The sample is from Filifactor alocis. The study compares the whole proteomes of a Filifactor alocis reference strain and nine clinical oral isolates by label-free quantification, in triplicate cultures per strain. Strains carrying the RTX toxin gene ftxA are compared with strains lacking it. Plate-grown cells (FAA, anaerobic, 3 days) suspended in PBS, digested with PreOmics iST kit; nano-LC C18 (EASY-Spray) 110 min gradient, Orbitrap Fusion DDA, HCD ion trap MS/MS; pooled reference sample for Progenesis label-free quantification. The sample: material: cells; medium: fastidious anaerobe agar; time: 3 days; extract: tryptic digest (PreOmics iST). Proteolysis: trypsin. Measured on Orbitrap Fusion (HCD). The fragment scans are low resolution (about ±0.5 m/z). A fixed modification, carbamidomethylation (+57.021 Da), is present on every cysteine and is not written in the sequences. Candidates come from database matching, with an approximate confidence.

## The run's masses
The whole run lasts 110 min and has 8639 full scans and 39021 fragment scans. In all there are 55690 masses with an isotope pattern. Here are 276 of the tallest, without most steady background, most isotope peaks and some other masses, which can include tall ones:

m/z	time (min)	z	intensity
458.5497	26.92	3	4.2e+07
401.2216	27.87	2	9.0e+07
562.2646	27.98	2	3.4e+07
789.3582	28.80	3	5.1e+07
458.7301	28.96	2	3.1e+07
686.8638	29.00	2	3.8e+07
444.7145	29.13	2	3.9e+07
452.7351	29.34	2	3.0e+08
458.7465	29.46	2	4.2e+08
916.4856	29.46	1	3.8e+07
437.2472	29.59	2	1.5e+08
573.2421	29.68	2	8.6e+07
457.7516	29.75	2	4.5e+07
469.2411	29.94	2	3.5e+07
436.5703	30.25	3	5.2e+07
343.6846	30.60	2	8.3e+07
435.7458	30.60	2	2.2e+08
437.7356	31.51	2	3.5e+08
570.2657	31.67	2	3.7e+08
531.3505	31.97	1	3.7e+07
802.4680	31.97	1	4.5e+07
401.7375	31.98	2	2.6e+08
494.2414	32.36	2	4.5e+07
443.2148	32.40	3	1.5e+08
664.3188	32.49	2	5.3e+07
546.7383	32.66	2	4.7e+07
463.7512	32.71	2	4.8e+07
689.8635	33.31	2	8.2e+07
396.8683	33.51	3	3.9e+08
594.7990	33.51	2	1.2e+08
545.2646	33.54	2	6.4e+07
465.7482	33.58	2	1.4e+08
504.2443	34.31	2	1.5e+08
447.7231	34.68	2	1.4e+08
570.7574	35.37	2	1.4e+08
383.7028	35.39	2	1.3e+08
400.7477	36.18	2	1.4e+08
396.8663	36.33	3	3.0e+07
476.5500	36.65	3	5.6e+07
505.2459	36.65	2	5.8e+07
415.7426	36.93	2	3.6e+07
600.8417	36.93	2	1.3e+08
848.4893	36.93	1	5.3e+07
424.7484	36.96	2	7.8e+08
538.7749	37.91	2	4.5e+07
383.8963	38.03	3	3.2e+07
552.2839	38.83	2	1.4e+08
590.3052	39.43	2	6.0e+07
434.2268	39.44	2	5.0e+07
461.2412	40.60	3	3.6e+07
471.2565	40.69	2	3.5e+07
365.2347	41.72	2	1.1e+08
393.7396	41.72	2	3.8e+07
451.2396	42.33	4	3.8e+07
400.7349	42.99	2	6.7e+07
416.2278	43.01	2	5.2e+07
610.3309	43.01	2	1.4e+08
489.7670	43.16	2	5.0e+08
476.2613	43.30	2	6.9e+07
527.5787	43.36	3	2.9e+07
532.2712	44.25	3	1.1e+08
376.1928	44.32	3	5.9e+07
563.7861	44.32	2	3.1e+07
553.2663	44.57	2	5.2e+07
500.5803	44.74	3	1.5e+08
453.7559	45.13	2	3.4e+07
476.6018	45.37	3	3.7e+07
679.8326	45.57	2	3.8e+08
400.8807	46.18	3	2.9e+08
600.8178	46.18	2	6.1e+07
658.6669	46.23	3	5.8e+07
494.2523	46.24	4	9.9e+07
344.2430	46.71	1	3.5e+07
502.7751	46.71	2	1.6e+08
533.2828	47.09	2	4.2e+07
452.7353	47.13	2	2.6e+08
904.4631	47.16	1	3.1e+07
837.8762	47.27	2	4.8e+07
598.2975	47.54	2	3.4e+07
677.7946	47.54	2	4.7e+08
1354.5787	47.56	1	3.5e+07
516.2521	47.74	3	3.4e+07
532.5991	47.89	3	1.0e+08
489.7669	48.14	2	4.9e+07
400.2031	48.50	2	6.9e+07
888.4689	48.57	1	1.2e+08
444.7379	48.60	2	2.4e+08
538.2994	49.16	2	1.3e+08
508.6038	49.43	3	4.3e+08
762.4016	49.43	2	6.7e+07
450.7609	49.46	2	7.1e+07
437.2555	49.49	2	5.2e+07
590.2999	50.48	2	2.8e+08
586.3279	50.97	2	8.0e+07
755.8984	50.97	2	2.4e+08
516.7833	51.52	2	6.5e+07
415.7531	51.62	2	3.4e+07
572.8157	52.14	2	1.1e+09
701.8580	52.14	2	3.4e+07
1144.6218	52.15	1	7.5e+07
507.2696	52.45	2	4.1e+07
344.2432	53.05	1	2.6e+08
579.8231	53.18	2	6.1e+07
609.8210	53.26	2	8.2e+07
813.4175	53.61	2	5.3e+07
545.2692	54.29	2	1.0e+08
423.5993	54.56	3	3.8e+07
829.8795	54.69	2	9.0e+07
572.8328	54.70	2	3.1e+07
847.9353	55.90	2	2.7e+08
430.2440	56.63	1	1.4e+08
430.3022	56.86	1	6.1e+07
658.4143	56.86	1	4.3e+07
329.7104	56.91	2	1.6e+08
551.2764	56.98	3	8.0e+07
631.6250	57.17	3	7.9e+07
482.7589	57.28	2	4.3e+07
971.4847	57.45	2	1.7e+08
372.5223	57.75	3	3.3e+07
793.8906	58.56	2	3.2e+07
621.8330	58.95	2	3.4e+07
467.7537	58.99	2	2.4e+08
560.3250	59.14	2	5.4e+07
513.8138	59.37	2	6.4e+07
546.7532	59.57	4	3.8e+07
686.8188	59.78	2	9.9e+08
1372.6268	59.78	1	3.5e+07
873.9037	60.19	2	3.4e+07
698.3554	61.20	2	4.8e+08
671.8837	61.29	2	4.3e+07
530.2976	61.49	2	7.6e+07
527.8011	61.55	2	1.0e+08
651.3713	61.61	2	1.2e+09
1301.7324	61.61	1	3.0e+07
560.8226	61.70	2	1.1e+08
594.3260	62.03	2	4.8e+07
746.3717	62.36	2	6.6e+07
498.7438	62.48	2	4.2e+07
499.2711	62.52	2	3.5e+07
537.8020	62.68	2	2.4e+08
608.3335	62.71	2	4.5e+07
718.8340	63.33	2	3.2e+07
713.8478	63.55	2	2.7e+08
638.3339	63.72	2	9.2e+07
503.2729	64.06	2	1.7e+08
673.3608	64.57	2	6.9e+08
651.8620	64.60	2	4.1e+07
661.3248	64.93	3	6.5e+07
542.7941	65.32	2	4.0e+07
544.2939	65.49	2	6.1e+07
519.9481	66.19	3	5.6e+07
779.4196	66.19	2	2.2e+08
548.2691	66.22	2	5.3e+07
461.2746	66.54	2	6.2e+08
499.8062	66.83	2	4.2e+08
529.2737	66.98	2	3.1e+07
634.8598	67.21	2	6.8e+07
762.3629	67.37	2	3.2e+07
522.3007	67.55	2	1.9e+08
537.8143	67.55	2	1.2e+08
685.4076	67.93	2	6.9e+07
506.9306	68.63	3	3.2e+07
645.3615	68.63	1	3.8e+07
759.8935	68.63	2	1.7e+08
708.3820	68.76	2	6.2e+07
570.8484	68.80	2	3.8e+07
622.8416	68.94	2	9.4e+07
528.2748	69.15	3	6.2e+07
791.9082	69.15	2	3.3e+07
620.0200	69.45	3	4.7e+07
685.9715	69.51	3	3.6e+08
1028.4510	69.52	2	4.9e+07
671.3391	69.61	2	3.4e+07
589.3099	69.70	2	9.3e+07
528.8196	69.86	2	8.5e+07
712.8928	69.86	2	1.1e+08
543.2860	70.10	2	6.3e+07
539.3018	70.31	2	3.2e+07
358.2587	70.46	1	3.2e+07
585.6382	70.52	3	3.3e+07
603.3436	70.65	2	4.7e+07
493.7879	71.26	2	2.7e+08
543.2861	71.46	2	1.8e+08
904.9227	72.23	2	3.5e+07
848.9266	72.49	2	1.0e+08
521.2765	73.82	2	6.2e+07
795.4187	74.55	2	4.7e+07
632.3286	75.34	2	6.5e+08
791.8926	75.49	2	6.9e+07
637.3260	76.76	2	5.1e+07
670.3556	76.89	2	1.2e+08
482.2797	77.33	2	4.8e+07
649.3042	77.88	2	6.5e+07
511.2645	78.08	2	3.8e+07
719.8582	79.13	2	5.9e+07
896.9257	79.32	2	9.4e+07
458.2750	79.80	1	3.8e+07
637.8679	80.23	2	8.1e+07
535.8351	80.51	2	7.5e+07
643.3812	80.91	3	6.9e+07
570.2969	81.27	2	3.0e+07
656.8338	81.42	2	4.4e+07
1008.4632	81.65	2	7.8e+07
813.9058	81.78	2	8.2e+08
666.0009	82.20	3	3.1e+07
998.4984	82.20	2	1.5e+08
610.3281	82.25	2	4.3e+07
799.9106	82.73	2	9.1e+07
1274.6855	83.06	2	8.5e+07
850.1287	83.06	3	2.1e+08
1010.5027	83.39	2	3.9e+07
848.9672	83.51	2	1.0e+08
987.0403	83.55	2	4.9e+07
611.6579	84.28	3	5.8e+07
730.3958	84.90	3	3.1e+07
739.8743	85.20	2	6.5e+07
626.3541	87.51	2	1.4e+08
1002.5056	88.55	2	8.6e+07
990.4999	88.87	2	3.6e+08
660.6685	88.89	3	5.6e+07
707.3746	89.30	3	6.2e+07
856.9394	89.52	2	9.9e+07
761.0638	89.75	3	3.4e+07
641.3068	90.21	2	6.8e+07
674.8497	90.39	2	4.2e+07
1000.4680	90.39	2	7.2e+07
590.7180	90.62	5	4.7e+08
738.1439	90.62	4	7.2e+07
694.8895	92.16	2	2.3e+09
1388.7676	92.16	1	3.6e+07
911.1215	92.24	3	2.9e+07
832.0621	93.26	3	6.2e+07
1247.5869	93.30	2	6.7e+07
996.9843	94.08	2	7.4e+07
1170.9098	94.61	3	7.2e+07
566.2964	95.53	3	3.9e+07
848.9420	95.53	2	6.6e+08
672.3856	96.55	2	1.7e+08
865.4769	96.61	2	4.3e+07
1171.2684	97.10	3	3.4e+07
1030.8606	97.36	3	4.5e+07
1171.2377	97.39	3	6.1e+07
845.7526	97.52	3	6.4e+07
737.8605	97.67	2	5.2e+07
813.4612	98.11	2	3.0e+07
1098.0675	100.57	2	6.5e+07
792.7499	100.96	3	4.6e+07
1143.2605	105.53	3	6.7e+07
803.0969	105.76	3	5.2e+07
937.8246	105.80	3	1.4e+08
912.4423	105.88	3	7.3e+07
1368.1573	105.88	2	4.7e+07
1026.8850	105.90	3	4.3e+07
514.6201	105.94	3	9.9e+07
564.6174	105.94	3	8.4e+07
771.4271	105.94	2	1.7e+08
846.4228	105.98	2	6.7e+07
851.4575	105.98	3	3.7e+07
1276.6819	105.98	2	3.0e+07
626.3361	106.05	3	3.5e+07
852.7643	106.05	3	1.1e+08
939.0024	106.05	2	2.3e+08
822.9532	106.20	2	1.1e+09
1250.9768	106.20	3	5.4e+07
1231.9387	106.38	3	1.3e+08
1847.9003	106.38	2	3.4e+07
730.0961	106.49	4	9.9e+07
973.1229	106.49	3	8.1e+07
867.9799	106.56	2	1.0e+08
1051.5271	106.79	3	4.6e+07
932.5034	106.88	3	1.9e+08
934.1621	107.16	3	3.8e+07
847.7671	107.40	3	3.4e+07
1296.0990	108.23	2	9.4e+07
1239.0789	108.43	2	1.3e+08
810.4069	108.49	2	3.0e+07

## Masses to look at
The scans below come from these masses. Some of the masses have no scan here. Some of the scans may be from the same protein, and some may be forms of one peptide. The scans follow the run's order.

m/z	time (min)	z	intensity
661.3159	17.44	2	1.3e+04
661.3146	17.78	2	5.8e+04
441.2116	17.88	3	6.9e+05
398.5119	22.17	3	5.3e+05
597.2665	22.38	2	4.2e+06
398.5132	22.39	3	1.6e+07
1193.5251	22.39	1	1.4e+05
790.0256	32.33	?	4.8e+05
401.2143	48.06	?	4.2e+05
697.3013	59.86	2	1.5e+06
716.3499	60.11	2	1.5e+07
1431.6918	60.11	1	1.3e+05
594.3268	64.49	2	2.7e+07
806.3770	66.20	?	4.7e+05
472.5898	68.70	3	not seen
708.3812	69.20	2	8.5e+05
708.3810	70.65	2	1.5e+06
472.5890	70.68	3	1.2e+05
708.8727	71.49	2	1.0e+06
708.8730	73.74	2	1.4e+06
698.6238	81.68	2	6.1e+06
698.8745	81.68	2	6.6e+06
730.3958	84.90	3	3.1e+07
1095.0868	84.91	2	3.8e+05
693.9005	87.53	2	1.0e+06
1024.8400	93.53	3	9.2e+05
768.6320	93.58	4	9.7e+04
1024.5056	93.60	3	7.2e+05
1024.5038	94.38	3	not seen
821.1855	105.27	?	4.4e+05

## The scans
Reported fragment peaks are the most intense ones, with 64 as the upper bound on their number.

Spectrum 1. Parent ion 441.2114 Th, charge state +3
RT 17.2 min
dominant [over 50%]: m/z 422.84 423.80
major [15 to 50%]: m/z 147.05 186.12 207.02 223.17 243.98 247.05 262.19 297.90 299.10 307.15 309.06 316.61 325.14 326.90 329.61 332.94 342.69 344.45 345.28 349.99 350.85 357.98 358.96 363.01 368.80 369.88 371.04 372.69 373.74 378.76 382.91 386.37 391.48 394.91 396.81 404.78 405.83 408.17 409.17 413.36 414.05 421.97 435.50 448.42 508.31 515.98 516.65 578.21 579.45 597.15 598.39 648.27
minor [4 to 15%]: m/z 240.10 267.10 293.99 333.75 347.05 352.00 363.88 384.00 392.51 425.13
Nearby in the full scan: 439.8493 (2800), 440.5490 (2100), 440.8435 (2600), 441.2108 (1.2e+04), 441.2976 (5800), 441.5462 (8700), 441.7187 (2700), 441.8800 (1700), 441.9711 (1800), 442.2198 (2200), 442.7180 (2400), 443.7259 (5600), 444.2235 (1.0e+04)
Assignment: KYADEHGITCK (0.99)
Interpreted peaks: 147.05 [y1] | 307.15 [y2] | 363.01 [b3] | 372.69 [b6(2+)] | 408.17 [y3] | 422.84 [y7(2+)] | 435.50 [precursor-H2O(3+)] | 508.31 [b9(2+)] | 515.98 [y9(2+)] | 578.21 [y5]

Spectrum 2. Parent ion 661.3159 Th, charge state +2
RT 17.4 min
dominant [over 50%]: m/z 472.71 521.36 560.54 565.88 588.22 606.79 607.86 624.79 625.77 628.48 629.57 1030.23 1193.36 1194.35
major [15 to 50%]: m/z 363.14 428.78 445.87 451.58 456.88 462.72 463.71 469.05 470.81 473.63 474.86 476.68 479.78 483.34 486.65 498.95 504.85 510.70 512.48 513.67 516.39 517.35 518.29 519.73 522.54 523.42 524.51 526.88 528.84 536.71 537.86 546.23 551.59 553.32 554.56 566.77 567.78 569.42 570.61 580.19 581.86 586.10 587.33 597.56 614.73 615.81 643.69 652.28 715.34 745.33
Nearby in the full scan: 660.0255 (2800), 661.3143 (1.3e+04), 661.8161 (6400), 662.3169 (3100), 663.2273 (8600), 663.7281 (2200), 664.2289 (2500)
Assignment: KYADEHGITCK (0.90)
Interpreted peaks: 363.14 [b3] | 652.28 [precursor-H2O(2+)] | 715.34 [y6] | 1030.23 [y9] | 1193.36 [y10]

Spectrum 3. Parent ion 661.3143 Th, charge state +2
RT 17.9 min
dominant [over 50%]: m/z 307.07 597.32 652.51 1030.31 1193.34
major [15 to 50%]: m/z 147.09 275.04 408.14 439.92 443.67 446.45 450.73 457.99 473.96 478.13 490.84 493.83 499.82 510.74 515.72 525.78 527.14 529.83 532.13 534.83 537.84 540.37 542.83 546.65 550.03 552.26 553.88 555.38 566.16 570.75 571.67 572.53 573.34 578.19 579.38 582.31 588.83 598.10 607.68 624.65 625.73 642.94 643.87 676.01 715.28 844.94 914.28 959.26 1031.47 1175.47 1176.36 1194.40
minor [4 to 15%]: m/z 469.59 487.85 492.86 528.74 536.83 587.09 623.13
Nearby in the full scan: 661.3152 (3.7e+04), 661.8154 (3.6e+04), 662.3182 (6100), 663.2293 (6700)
Same neutral mass as scan 1, in a different charge state. Recurring here: that scan's y1, y2, y3, y5 and y9(2+).
Assignment: KYADEHGITCK (0.99)
Interpreted peaks: 147.09 [y1] | 275.04 [b2-NH3] | 307.07 [y2] | 408.14 [y3] | 478.13 [b4] | 515.72 [y9(2+)] | 578.19 [y5] | 597.32 [y10(2+)] | 652.51 [precursor-H2O(2+)] | 715.28 [y6] | 914.28 [b8] | 959.26 [y8] | 1030.31 [y9] | 1031.47 [y9 13C] | 1175.47 [b10] | 1176.36 [b10 13C] | 1193.34 [y10] | 1194.40 [y10 13C]

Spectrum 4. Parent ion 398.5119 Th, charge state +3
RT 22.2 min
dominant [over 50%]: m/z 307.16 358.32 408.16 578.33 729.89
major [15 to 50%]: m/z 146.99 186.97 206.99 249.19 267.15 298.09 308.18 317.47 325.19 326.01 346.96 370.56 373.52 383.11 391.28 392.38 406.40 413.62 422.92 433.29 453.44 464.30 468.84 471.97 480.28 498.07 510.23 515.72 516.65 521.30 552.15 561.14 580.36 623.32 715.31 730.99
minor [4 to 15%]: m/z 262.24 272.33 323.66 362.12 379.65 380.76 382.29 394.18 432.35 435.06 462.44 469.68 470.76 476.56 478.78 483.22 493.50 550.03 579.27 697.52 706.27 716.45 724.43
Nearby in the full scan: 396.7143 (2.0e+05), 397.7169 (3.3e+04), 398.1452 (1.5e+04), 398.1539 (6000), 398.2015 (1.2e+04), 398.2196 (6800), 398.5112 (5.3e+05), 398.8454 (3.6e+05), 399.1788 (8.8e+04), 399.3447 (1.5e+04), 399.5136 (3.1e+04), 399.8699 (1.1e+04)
Against scan 1, this peptide measures about 128.10 Da lighter. Recurring here: scan 1's y1, y2, y3, y5, y7(2+) and y9(2+).
Assignment: YADEHGITCK (0.99)
Interpreted peaks: 146.99 [y1] | 206.99 [a2] | 307.16 [y2] | 358.32 [y6(2+)] | 408.16 [y3] | 422.92 [y7(2+)] | 480.28 [y8(2+)] | 515.72 [y9(2+)] | 521.30 [y4] | 578.33 [y5] | 579.27 [y5 13C] | 715.31 [y6]

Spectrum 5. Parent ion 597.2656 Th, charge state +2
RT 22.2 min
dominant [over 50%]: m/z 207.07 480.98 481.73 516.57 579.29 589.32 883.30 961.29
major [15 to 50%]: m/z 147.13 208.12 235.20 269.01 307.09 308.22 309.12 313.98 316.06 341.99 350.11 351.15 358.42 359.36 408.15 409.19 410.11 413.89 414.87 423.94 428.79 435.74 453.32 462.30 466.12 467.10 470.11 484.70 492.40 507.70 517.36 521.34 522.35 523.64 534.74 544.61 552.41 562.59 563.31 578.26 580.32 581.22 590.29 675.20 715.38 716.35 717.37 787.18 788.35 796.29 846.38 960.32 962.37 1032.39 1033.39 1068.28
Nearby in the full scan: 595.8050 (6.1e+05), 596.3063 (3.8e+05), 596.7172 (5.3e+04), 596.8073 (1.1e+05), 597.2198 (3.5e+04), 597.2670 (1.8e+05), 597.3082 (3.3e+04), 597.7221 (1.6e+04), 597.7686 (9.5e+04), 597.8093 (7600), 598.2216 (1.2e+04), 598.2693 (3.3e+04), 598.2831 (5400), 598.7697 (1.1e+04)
Same neutral mass as scan 4, in a different charge state and at about the same time. Recurring here: that scan's y1, y2, y3, y4, y5, y6 and y6(2+).
Assignment: YADEHGITCK (0.99)
Interpreted peaks: 147.13 [y1] | 207.07 [a2] | 235.20 [b2] | 307.09 [y2] | 350.11 [b3] | 358.42 [y6(2+)] | 408.15 [y3] | 521.34 [y4] | 578.26 [y5] | 715.38 [y6]

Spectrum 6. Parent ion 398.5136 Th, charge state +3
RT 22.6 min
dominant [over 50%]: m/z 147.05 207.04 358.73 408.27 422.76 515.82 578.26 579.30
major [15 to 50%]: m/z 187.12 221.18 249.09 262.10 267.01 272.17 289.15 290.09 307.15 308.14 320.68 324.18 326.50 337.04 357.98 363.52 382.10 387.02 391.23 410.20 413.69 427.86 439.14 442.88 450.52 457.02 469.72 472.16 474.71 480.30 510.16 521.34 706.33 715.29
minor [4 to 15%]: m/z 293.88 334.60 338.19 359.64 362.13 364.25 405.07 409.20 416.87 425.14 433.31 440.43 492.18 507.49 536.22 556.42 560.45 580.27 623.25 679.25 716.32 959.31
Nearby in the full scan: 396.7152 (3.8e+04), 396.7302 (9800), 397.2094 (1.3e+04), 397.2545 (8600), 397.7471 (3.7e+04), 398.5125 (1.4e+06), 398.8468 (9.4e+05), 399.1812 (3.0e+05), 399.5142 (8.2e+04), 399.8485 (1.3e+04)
Same neutral mass as scan 5, in a different charge state and at about the same time. Recurring here: scan 5's y1, y2, y3, y4, y5, y6 and y6(2+).
Assignment: YADEHGITCK (0.99)
Interpreted peaks: 147.05 [y1] | 207.04 [a2] | 289.15 [y2-H2O] | 307.15 [y2] | 337.04 [b6(2+)] | 357.98 [y6(2+)] | 408.27 [y3] | 409.20 [y3 13C] | 422.76 [y7(2+)] | 480.30 [y8(2+)] | 515.82 [y9(2+)] | 521.34 [y4] | 578.26 [y5] | 715.29 [y6] | 716.32 [y6 13C] | 959.31 [y8]

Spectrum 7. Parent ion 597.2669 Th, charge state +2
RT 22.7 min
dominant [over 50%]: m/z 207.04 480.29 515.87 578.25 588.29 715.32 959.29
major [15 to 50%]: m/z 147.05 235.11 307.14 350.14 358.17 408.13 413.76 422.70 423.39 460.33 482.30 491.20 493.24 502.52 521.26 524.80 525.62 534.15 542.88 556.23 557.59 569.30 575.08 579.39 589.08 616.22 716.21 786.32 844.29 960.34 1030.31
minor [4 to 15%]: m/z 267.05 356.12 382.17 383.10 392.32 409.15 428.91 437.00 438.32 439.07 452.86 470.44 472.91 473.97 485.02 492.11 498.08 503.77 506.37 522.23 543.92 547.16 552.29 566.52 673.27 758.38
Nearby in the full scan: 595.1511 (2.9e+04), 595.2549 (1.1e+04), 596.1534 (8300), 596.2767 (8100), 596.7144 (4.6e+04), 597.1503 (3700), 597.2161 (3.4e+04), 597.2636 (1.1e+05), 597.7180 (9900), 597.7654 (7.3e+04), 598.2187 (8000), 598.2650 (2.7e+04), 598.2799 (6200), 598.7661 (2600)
Same neutral mass as scan 6, at another charge and at about the same time. Shared peaks include scan 6's y4, y5, y6, y6(2+), y7(2+), y8, y8(2+) and y9(2+).
Assignment: YADEHGITCK (0.99)
Interpreted peaks: 147.05 [y1] | 207.04 [a2] | 235.11 [b2] | 307.14 [y2] | 350.14 [b3] | 358.17 [y6(2+)] | 408.13 [y3] | 409.15 [y3 13C] | 422.70 [y7(2+)] | 480.29 [y8(2+)] | 515.87 [y9(2+)] | 521.26 [y4] | 578.25 [y5] | 579.39 [y5 13C] | 588.29 [precursor-H2O(2+)] | 616.22 [b5] | 673.27 [b6] | 715.32 [y6] | 716.21 [y6 13C] | 786.32 [b7] | 844.29 [y7] | 959.29 [y8] | 960.34 [y8 13C] | 1030.31 [y9 or b9-NH3]

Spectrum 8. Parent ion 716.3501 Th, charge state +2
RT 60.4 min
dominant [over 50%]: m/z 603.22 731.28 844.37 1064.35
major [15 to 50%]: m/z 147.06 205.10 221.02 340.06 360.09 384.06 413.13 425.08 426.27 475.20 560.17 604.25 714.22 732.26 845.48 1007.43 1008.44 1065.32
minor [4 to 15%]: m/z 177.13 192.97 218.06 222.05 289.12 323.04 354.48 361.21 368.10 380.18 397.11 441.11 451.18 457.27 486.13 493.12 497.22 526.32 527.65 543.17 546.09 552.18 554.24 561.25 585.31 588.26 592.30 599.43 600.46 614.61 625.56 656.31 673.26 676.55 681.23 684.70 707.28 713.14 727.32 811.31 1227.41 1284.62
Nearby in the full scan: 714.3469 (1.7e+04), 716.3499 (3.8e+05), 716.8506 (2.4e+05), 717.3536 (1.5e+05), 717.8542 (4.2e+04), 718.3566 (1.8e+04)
Assignment: FGYGYIQGADAAAK (0.99)
Interpreted peaks: 147.06 [y1] | 177.13 [a2] | 205.10 [b2] | 218.06 [y2] | 289.12 [y3] | 340.06 [a3] | 360.09 [y4] | 361.21 [y4 13C] | 368.10 [b3] | 397.11 [a4] | 425.08 [b4] | 457.27 [y5-H2O] | 475.20 [y5] | 546.09 [y6] | 560.17 [a5] | 585.31 [y7-H2O] | 588.26 [b5] | 603.22 [y7] | 604.25 [y7 13C] | 673.26 [a6] | 707.28 [precursor-H2O(2+)] | 714.22 [y8-NH3] | 731.28 [y8] | 732.26 [y8 13C] | 811.31 [b7-H2O] | 844.37 [y9] | 845.48 [y9 13C] | 1007.43 [y10] | 1008.44 [y10 13C] | 1064.35 [y11] | 1065.32 [y11 13C] | 1227.41 [y12] | 1284.62 [y13]

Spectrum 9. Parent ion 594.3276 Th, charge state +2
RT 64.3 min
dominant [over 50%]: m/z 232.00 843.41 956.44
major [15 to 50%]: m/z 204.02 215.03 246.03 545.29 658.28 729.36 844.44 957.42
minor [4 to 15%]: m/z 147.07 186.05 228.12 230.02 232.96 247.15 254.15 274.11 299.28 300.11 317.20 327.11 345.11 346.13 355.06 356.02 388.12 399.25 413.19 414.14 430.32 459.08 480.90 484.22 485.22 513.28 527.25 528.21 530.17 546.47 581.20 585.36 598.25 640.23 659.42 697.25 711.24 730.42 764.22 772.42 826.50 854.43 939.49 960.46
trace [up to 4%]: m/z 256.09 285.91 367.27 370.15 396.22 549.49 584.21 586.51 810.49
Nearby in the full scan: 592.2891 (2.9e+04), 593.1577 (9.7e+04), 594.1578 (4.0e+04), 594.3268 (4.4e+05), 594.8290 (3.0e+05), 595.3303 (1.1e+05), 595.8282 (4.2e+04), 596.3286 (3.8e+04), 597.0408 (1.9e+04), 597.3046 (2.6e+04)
Assignment: ACINAIDLAVK (0.99)
Interpreted peaks: 147.07 [y1] | 204.02 [a2] | 228.12 [y2-H2O] | 232.00 [b2] | 246.03 [y2] | 300.11 [y3-NH3] | 317.20 [y3] | 327.11 [b3-H2O] | 345.11 [b3] | 430.32 [y4] | 459.08 [b4] | 527.25 [y5-H2O] | 530.17 [b5] | 545.29 [y5] | 546.47 [y5 13C] | 585.36 [precursor-H2O(2+)] | 658.28 [y6] | 659.42 [y6 13C] | 729.36 [y7] | 730.42 [y7 13C] | 843.41 [y8] | 844.44 [y8 13C] | 854.43 [b8-NH3] | 939.49 [y9-NH3] | 956.44 [y9] | 957.42 [y9 13C]

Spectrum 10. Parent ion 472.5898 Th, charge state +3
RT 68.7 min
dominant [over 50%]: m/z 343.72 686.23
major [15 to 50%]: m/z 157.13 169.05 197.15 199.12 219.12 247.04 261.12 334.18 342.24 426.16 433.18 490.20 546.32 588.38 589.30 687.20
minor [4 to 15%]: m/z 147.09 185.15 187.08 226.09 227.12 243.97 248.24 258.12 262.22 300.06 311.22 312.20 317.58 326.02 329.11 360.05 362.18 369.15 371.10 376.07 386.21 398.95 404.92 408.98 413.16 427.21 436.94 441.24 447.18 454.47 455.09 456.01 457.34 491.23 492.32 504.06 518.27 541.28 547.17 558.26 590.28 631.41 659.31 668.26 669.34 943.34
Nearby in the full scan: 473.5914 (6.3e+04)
Assignment: FVIIDAAPVNDNK (0.99)
Interpreted peaks: 147.09 [y1] | 219.12 [a2] | 243.97 [y2-NH3] | 247.04 [b2] | 261.12 [y2] | 342.24 [b3-H2O] | 343.72 [y6(2+)] | 360.05 [b3] | 376.07 [y3] | 490.20 [y4] | 491.23 [y4 13C] | 588.38 [b5] | 589.30 [y5] | 590.28 [y5 13C] | 659.31 [b6] | 668.26 [y6-H2O] | 686.23 [y6] | 687.20 [y6 13C] | 943.34 [y9]

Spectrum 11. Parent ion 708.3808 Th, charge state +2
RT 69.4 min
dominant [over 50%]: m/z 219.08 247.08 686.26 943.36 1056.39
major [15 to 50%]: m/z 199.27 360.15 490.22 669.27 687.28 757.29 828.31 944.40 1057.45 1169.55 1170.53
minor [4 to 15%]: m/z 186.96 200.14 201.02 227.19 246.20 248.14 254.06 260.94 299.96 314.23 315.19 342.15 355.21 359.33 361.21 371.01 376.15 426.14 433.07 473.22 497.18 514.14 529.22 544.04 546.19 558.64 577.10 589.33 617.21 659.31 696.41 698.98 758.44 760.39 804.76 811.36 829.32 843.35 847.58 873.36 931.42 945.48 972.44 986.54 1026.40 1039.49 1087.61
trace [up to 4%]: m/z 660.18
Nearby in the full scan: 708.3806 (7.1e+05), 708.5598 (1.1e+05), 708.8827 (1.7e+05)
The same neutral mass as scan 10, at another charge. Shared peaks include that scan's b3, b6, y2, y3, y4, y5, y6 and y9.
Assignment: FVIIDAAPVNDNK (0.99)
Interpreted peaks: 219.08 [a2] | 247.08 [b2] | 260.94 [y2] | 342.15 [b3-H2O] | 360.15 [b3] | 361.21 [b3 13C] | 376.15 [y3] | 473.22 [b4] | 490.22 [y4] | 589.33 [y5] | 659.31 [b6] | 669.27 [y6-NH3] | 686.26 [y6] | 687.28 [y6 13C] | 757.29 [y7] | 758.44 [y7 13C] | 811.36 [y8-NH3] | 828.31 [y8] | 829.32 [y8 13C] | 943.36 [y9] | 944.40 [y9 13C] | 1039.49 [y10-NH3] | 1056.39 [y10] | 1057.45 [y10 13C] | 1169.55 [y11]

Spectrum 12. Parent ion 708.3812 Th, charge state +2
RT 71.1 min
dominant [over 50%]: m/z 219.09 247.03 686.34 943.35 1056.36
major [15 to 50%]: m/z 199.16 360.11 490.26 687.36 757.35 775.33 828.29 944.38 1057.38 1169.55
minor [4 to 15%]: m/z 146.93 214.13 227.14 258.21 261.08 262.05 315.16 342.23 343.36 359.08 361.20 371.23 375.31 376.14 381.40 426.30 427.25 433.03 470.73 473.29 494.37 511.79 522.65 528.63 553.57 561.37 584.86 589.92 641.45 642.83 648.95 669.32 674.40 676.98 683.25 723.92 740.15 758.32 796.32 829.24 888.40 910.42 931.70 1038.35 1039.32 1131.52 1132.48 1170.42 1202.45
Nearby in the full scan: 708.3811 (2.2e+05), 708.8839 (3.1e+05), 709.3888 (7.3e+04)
The same neutral mass as scan 10, at another charge, but 2 min later. The peaks in common include that scan's b2, b3, y1, y2, y3, y4, y6 and y9.
Assignment: FVIIDAAPVNDNK (0.99)
Interpreted peaks: 146.93 [y1] | 219.09 [a2] | 247.03 [b2] | 261.08 [y2] | 342.23 [b3-H2O] | 359.08 [y3-NH3] | 360.11 [b3] | 361.20 [b3 13C] | 376.14 [y3] | 473.29 [b4] | 490.26 [y4] | 528.63 [y10(2+)] | 641.45 [b6-H2O] | 669.32 [y6-NH3] | 686.34 [y6] | 687.36 [y6 13C] | 757.35 [y7] | 758.32 [y7 13C] | 828.29 [y8] | 829.24 [y8 13C] | 943.35 [y9] | 944.38 [y9 13C] | 1038.35 [y10-H2O] | 1056.36 [y10] | 1057.38 [y10 13C] | 1169.55 [y11] | 1170.42 [y11 13C]

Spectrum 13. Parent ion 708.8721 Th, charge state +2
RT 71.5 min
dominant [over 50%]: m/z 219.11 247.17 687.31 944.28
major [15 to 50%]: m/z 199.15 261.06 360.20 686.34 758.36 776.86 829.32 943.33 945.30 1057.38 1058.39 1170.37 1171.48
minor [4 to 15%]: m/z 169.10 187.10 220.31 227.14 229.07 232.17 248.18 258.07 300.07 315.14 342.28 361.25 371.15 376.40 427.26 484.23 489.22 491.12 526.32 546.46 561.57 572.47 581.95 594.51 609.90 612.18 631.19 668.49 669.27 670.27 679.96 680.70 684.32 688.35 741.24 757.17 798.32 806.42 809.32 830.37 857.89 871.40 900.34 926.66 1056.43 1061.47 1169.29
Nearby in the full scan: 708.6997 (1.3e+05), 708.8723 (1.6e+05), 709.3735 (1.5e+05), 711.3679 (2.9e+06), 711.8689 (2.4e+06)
Relative to scan 12, this peptide measures about 0.98 Da heavier. The peaks in common include scan 12's b2, b3 and y2.
Assignment: FVIIDAAPVN(+0.98)DNK (0.98)
Interpreted peaks: 219.11 [a2] | 229.07 [b2-H2O] | 247.17 [b2] | 261.06 [y2] | 342.28 [b3-H2O] | 360.20 [b3] | 361.25 [b3 13C] | 491.12 [y4] | 631.19 [a6] | 669.27 [y6-H2O] | 687.31 [y6] | 688.35 [y6 13C] | 741.24 [y7-NH3] | 758.36 [y7] | 809.32 [b8-H2O] | 829.32 [y8] | 830.37 [y8 13C] | 926.66 [b9] | 944.28 [y9] | 945.30 [y9 13C] | 1057.38 [y10] | 1058.39 [y10 13C] | 1170.37 [y11] | 1171.48 [y11 13C]

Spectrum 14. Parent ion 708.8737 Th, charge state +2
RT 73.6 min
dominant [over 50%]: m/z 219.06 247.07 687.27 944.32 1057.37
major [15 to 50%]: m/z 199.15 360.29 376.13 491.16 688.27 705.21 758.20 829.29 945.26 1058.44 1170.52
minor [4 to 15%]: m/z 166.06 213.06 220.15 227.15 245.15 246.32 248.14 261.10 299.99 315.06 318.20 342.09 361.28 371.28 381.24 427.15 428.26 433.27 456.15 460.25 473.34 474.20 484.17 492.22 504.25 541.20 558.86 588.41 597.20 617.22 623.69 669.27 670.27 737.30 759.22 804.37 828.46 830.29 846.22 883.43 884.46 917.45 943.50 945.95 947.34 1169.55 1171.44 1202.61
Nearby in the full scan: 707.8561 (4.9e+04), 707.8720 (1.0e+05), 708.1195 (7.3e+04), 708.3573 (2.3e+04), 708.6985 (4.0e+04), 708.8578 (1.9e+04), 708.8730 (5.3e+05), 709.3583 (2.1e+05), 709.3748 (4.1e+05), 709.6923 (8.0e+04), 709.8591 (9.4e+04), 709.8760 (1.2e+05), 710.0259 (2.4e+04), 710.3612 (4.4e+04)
Same precursor as scan 13, but 2 min later. Shared peaks include that scan's y2, y4, y6, y7, y8, y9, y10 and y11.
Assignment: FVIIDAAPVN(+0.98)DNK (0.98)
Interpreted peaks: 219.06 [a2] | 247.07 [b2] | 261.10 [y2] | 342.09 [b3-H2O] | 360.29 [b3] | 361.28 [b3 13C] | 376.13 [y3] | 473.34 [b4] | 474.20 [y4-NH3] | 491.16 [y4] | 492.22 [y4 13C] | 588.41 [b5] | 669.27 [y6-H2O] | 670.27 [y6-NH3] | 687.27 [y6] | 688.27 [y6 13C] | 758.20 [y7] | 759.22 [y7 13C] | 829.29 [y8] | 830.29 [y8 13C] | 944.32 [y9] | 945.26 [y9 13C] | 1057.37 [y10] | 1058.44 [y10 13C] | 1170.52 [y11] | 1171.44 [y11 13C]

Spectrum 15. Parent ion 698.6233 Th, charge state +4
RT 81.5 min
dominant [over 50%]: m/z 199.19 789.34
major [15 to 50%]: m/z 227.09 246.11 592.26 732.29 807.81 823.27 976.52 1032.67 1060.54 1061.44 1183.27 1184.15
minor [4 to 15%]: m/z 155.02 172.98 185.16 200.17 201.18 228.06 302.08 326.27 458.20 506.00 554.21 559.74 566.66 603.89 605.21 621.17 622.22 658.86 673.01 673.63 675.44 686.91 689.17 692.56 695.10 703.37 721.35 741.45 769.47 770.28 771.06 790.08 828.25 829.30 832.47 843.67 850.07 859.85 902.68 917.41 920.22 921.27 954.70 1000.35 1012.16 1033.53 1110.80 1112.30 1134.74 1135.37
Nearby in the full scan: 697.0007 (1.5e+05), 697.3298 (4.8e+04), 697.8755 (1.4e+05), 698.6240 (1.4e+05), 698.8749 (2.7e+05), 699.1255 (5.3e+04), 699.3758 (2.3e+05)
Assignment: LIVTPGFLFEHPVYEAQTKYPDVK (0.95)
Interpreted peaks: 199.19 [a2] | 227.09 [b2] | 246.11 [y2] | 326.27 [b3] | 458.20 [y4] | 621.17 [y5] | 721.35 [y12(2+)] | 769.47 [y13(2+)] | 789.34 [y20(3+)] | 807.81 [b14(2+)] | 832.47 [y7-H2O] | 902.68 [y15(2+)] | 1032.67 [y17(2+)] | 1134.74 [y19(2+)] | 1183.27 [y20(2+)]

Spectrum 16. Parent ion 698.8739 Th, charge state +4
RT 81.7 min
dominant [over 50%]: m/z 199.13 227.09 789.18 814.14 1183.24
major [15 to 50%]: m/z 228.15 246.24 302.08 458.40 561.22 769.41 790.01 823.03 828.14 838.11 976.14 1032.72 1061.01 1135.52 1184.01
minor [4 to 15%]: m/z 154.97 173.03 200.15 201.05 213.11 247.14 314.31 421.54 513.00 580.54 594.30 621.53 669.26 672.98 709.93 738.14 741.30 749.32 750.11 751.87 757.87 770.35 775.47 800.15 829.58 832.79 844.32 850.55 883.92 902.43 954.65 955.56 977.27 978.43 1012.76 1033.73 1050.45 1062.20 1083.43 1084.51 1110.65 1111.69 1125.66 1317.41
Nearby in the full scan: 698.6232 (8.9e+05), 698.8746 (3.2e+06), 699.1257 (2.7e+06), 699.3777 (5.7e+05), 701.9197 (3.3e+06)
Assignment: LIVTPGFLFEHPVYEAQTKYPDVK isolated at M+1 (0.99)
Interpreted peaks: 199.13 [a2] | 227.09 [b2] | 246.24 [y2] | 421.54 [b8(2+)] | 458.40 [y4] | 621.53 [y5] | 738.14 [y18(3+)] | 749.32 [y6] | 769.41 [y13(2+)] | 789.18 [y20(3+)] | 823.03 [y21(3+)] | 838.11 [y14(2+)] | 850.55 [y7] | 902.43 [y15(2+)] | 976.14 [y16(2+)] | 978.43 [y8] | 1032.72 [y17(2+)] | 1125.66 [y19-H2O(2+)] | 1183.24 [y20(2+)]

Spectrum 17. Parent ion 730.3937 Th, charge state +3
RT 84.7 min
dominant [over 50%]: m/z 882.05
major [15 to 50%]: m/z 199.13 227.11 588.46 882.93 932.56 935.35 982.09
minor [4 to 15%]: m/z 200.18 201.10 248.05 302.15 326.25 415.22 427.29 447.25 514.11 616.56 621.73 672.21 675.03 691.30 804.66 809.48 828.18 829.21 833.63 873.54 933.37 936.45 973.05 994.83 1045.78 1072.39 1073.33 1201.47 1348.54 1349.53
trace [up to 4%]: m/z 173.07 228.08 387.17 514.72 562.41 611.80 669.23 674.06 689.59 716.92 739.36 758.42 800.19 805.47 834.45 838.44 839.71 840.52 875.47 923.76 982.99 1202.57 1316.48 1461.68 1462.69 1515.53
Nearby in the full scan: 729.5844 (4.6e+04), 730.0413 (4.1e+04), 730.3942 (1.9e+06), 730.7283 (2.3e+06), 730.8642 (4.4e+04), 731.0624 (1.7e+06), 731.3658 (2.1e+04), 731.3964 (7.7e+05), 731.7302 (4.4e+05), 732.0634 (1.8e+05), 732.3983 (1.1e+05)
Relative to scan 15, this peptide measures about 602.30 Da lighter. The peaks in common include that scan's b2 and b3. Moved by the same mass, divided by the ion's charge: that scan's y19(2+) to 833.63 (y14(2+) here), y20(2+) to 882.05 (y15(2+) here), y20(3+) to 588.46 (y15(3+) here).
Assignment: LIVTPGFLFEHPVYEAQTK (0.99)
Interpreted peaks: 199.13 [a2] | 227.11 [b2] | 248.05 [y2] | 326.25 [b3] | 427.29 [b4] | 447.25 [y4] | 588.46 [y15(3+)] | 739.36 [y6] | 833.63 [y14(2+)] | 838.44 [y7] | 882.05 [y15(2+)] | 932.56 [y16(2+)] | 935.35 [y8] | 936.45 [y8 13C] | 982.09 [y17(2+)] | 1072.39 [y9] | 1073.33 [y9 13C] | 1201.47 [y10] | 1202.57 [y10 13C] | 1348.54 [y11] | 1349.53 [y11 13C] | 1461.68 [y12] | 1462.69 [y12 13C]

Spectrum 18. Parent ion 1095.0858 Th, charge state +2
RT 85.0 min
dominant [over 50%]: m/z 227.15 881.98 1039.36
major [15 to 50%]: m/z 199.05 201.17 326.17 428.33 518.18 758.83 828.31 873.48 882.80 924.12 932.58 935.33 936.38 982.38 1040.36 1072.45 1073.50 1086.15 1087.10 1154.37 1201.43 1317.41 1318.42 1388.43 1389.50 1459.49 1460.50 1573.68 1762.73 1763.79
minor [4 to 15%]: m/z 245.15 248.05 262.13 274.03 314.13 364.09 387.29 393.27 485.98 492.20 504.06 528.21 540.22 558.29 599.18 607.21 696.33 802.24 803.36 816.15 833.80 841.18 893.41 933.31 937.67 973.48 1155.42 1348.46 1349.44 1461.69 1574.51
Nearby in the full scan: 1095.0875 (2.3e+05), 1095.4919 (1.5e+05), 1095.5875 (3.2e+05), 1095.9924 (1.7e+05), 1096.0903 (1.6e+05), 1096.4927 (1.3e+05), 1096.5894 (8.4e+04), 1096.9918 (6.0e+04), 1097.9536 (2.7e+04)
The same neutral mass as scan 17, at another charge and at about the same time. The peaks in common include that scan's b3, y2, y8, y9, y10, y11, y15(2+) and y16(2+).
Assignment: LIVTPGFLFEHPVYEAQTK (0.99)
Interpreted peaks: 199.05 [a2] | 227.15 [b2] | 248.05 [y2] | 326.17 [b3] | 841.18 [b8] | 881.98 [y15(2+)] | 932.58 [y16(2+)] | 935.33 [y8] | 936.38 [y8 13C] | 1072.45 [y9] | 1073.50 [y9 13C] | 1086.15 [precursor-H2O(2+)] | 1201.43 [y10] | 1348.46 [y11] | 1349.44 [y11 13C] | 1762.73 [y15] | 1763.79 [y15 13C]

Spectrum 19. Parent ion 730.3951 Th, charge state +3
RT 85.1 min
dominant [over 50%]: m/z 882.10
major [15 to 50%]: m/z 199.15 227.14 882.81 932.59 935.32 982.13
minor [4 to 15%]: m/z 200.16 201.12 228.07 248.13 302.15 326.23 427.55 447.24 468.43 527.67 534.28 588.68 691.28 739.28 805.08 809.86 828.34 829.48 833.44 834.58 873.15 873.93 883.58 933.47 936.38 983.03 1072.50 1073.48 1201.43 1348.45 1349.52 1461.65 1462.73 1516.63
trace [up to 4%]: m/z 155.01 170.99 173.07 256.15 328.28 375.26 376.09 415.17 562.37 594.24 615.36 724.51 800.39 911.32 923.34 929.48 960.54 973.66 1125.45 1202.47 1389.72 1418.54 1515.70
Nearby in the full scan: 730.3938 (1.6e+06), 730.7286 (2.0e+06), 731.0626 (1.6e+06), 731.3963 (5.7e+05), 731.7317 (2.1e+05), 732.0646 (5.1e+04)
The same precursor as scan 17 and at about the same time. Recurring here: scan 17's y9, y10, y12, y14(2+), y15(2+), y15(3+), y16(2+) and y17(2+).
Assignment: LIVTPGFLFEHPVYEAQTK (0.99)
Interpreted peaks: 199.15 [a2] | 227.14 [b2] | 248.13 [y2] | 326.23 [b3] | 376.09 [y3] | 447.24 [y4] | 588.68 [y15(3+)] | 739.28 [y6] | 805.08 [y13(2+)] | 833.44 [y14(2+)] | 882.10 [y15(2+)] | 932.59 [y16(2+)] | 935.32 [y8] | 936.38 [y8 13C] | 982.13 [y17(2+)] | 1072.50 [y9] | 1073.48 [y9 13C] | 1201.43 [y10] | 1202.47 [y10 13C] | 1461.65 [y12] | 1462.73 [y12 13C]

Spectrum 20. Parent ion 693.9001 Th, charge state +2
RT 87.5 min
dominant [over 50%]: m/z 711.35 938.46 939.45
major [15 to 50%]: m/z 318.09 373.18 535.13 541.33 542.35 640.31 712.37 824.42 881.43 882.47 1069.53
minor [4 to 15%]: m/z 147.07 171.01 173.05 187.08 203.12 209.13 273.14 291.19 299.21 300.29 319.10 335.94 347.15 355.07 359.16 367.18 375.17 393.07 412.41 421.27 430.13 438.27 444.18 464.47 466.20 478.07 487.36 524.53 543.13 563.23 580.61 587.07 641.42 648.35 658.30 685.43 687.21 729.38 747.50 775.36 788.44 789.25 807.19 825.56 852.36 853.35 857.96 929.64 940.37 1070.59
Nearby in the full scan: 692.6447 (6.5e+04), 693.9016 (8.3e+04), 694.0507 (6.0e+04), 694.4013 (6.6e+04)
Assignment: LGFMGGIAVPAVVR (0.99)
Interpreted peaks: 171.01 [b2] | 318.09 [b3] | 355.07 [y3-H2O] | 373.18 [y3] | 421.27 [a4] | 444.18 [y4] | 478.07 [a5] | 535.13 [a6] | 541.33 [y5] | 542.35 [y5 13C] | 563.23 [b6] | 640.31 [y6] | 641.42 [y6 13C] | 658.30 [b7-H2O] | 711.35 [y7] | 712.37 [y7 13C] | 729.38 [b8-H2O] | 824.42 [y8] | 825.56 [y8 13C] | 881.43 [y9] | 882.47 [y9 13C] | 938.46 [y10] | 939.45 [y10 13C] | 1069.53 [y11] | 1070.59 [y11 13C]

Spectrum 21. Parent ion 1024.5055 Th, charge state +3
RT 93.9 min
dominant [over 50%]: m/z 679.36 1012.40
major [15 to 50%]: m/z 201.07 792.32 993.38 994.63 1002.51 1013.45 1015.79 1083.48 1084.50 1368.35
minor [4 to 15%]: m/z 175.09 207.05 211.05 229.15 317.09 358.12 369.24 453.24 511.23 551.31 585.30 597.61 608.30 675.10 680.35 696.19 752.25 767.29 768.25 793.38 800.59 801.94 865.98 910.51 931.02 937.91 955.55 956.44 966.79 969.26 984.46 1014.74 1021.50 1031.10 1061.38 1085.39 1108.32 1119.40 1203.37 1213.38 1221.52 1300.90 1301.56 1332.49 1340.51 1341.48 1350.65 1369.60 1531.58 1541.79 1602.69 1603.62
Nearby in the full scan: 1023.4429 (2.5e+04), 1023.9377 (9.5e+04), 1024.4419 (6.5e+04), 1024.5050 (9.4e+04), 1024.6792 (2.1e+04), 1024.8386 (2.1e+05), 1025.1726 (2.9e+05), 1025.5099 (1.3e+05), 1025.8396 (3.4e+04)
Assignment: EVEIAENVHSIFYAEEQAGYIAGYAAVK (0.99)
Interpreted peaks: 201.07 [a2] | 211.05 [b2-H2O] | 229.15 [b2] | 317.09 [y3] | 358.12 [b3] | 453.24 [b4-H2O] | 511.23 [b9(2+)] | 551.31 [y5] | 608.30 [y6] | 679.36 [y7] | 680.35 [y7 13C] | 767.29 [b7-H2O] | 792.32 [y8] | 793.38 [y8 13C] | 801.94 [b14(2+)] | 931.02 [b16(2+)] | 955.55 [y9] | 993.38 [a9] | 1012.40 [y10] | 1013.45 [y10 13C] | 1083.48 [y11] | 1084.50 [y11 13C] | 1108.32 [b10] | 1203.37 [b11-H2O] | 1221.52 [b11] | 1300.90 [y24(2+)] | 1340.51 [y13] | 1341.48 [y13 13C] | 1350.65 [b12-H2O] | 1531.58 [b13] | 1602.69 [b14] | 1603.62 [b14 13C]

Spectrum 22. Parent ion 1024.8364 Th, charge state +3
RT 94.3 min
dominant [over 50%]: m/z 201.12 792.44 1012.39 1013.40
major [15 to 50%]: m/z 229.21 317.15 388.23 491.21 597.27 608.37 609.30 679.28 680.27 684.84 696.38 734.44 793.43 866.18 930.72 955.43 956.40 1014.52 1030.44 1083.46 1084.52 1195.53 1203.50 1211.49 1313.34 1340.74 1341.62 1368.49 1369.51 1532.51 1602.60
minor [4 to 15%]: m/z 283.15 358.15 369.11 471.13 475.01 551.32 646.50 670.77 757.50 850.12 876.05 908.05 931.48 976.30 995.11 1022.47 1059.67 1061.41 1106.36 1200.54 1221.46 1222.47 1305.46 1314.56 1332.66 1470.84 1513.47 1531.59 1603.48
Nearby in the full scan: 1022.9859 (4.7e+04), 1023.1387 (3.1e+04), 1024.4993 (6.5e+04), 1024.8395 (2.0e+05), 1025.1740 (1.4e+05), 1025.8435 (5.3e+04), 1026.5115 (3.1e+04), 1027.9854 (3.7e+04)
Assignment: EVEIAENVHSIFYAEEQAGYIAGYAAVK isolated at M+1 (0.70) / something unlisted (0.30)
Interpreted peaks: 201.12 [a2] | 229.21 [b2 or y2-NH3] | 317.15 [y3] | 358.15 [b3] | 388.23 [y4] | 471.13 [b4] | 551.32 [y5] | 608.37 [y6] | 609.30 [y6 13C] | 670.77 [y13(2+)] | 679.28 [y7] | 684.84 [b12(2+)] | 792.44 [y8] | 793.43 [y8 13C] | 866.18 [b15(2+) or b8-H2O] | 930.72 [b16(2+)] | 955.43 [y9] | 956.40 [y9 13C] | 995.11 [b17(2+)] | 1012.39 [y10] | 1030.44 [b18(2+)] | 1083.46 [y11] | 1084.52 [y11 13C] | 1203.50 [b11-H2O] | 1211.49 [y12] | 1221.46 [b11] | 1222.47 [b11 13C] | 1340.74 [y13] | 1368.49 [b12] | 1369.51 [b12 13C] | 1531.59 [b13] | 1602.60 [b14] | 1603.48 [b14 13C]

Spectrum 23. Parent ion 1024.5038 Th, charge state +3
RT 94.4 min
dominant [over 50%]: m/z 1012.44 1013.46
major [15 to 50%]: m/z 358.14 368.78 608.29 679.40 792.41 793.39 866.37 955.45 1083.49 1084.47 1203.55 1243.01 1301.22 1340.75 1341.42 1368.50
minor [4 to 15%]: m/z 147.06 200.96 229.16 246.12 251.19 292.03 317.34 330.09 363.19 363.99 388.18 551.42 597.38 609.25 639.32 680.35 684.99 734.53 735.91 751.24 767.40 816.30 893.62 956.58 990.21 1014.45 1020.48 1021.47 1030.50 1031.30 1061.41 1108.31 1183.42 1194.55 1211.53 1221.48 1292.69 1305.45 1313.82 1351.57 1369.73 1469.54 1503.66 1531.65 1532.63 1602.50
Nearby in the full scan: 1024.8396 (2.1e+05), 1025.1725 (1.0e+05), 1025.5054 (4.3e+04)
Same precursor as scan 21 and at about the same time. Recurring here: scan 21's y6, y7, y8, y9, y10, y11, y13 and y24(2+).
Assignment: EVEIAENVHSIFYAEEQAGYIAGYAAVK (0.99)
Interpreted peaks: 147.06 [y1] | 229.16 [b2 or y2-NH3] | 246.12 [y2] | 330.09 [a3] | 358.14 [b3] | 388.18 [y4] | 608.29 [y6] | 609.25 [y6 13C] | 679.40 [y7] | 680.35 [y7 13C] | 684.99 [b12(2+)] | 792.41 [y8] | 793.39 [y8 13C] | 866.37 [b15(2+) or b8-H2O] | 955.45 [y9] | 956.58 [y9 13C] | 1012.44 [y10] | 1013.46 [y10 13C] | 1021.47 [b9] | 1030.50 [b18(2+)] | 1083.49 [y11] | 1084.47 [y11 13C] | 1194.55 [y12-NH3] | 1203.55 [b11-H2O] | 1211.53 [y12] | 1221.48 [b11] | 1301.22 [y24(2+)] | 1340.75 [y13] | 1351.57 [b12-NH3] | 1368.50 [b12] | 1469.54 [y14] | 1503.66 [a13] | 1531.65 [b13]

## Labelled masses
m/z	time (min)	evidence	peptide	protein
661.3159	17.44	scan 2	KYADEHGITCK	Basic membrane protein (D6GQN3)
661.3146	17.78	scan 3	KYADEHGITCK	Basic membrane protein (D6GQN3)
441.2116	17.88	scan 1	KYADEHGITCK	Basic membrane protein (D6GQN3)
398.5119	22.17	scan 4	YADEHGITCK	Basic membrane protein (D6GQN3)
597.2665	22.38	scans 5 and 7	YADEHGITCK	Basic membrane protein (D6GQN3)
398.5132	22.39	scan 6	YADEHGITCK	Basic membrane protein (D6GQN3)
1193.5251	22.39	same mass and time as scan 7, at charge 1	YADEHGITCK	Basic membrane protein (D6GQN3)
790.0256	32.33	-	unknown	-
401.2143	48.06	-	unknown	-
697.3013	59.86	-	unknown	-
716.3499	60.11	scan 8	FGYGYIQGADAAAK	Basic membrane protein (D6GQN3)
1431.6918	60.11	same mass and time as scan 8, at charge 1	FGYGYIQGADAAAK	Basic membrane protein (D6GQN3)
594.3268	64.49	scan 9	ACINAIDLAVK	Basic membrane protein (D6GQN3)
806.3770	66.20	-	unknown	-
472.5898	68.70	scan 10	FVIIDAAPVNDNK	Basic membrane protein (D6GQN3)
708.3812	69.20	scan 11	FVIIDAAPVNDNK	Basic membrane protein (D6GQN3)
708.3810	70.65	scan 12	FVIIDAAPVNDNK	Basic membrane protein (D6GQN3)
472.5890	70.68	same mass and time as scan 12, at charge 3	FVIIDAAPVNDNK	Basic membrane protein (D6GQN3)
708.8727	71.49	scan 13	FVIIDAAPVN(+0.98)DNK	Basic membrane protein (D6GQN3)
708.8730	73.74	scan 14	FVIIDAAPVN(+0.98)DNK	Basic membrane protein (D6GQN3)
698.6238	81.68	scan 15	LIVTPGFLFEHPVYEAQTKYPDVK	Basic membrane protein (D6GQN3)
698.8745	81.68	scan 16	LIVTPGFLFEHPVYEAQTKYPDVK isolated at M+1	Basic membrane protein (D6GQN3)
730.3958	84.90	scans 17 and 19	LIVTPGFLFEHPVYEAQTK	Basic membrane protein (D6GQN3)
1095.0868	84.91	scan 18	LIVTPGFLFEHPVYEAQTK	Basic membrane protein (D6GQN3)
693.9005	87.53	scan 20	LGFMGGIAVPAVVR	Basic membrane protein (D6GQN3)
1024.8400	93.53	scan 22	EVEIAENVHSIFYAEEQAGYIAGYAAVK isolated at M+1 (uncertain)	Basic membrane protein (D6GQN3), if the peptide is right
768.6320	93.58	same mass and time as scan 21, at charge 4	EVEIAENVHSIFYAEEQAGYIAGYAAVK	Basic membrane protein (D6GQN3)
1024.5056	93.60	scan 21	EVEIAENVHSIFYAEEQAGYIAGYAAVK	Basic membrane protein (D6GQN3)
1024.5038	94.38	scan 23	EVEIAENVHSIFYAEEQAGYIAGYAAVK	Basic membrane protein (D6GQN3)
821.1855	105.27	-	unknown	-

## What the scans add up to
- Scans 1, 2, 3, 4, 5, 6, 7, 8, 9, 10, 11, 12, 13, 14, 15, 16, 17, 18, 19, 20, 21 and 23: 9 peptides of Basic membrane protein (HMPREF0389_01008, D6GQN3). These scans cover residues 68-78, 89-99, 104-168 and 174-201 of its 370 residues. Scan 22 may belong here too.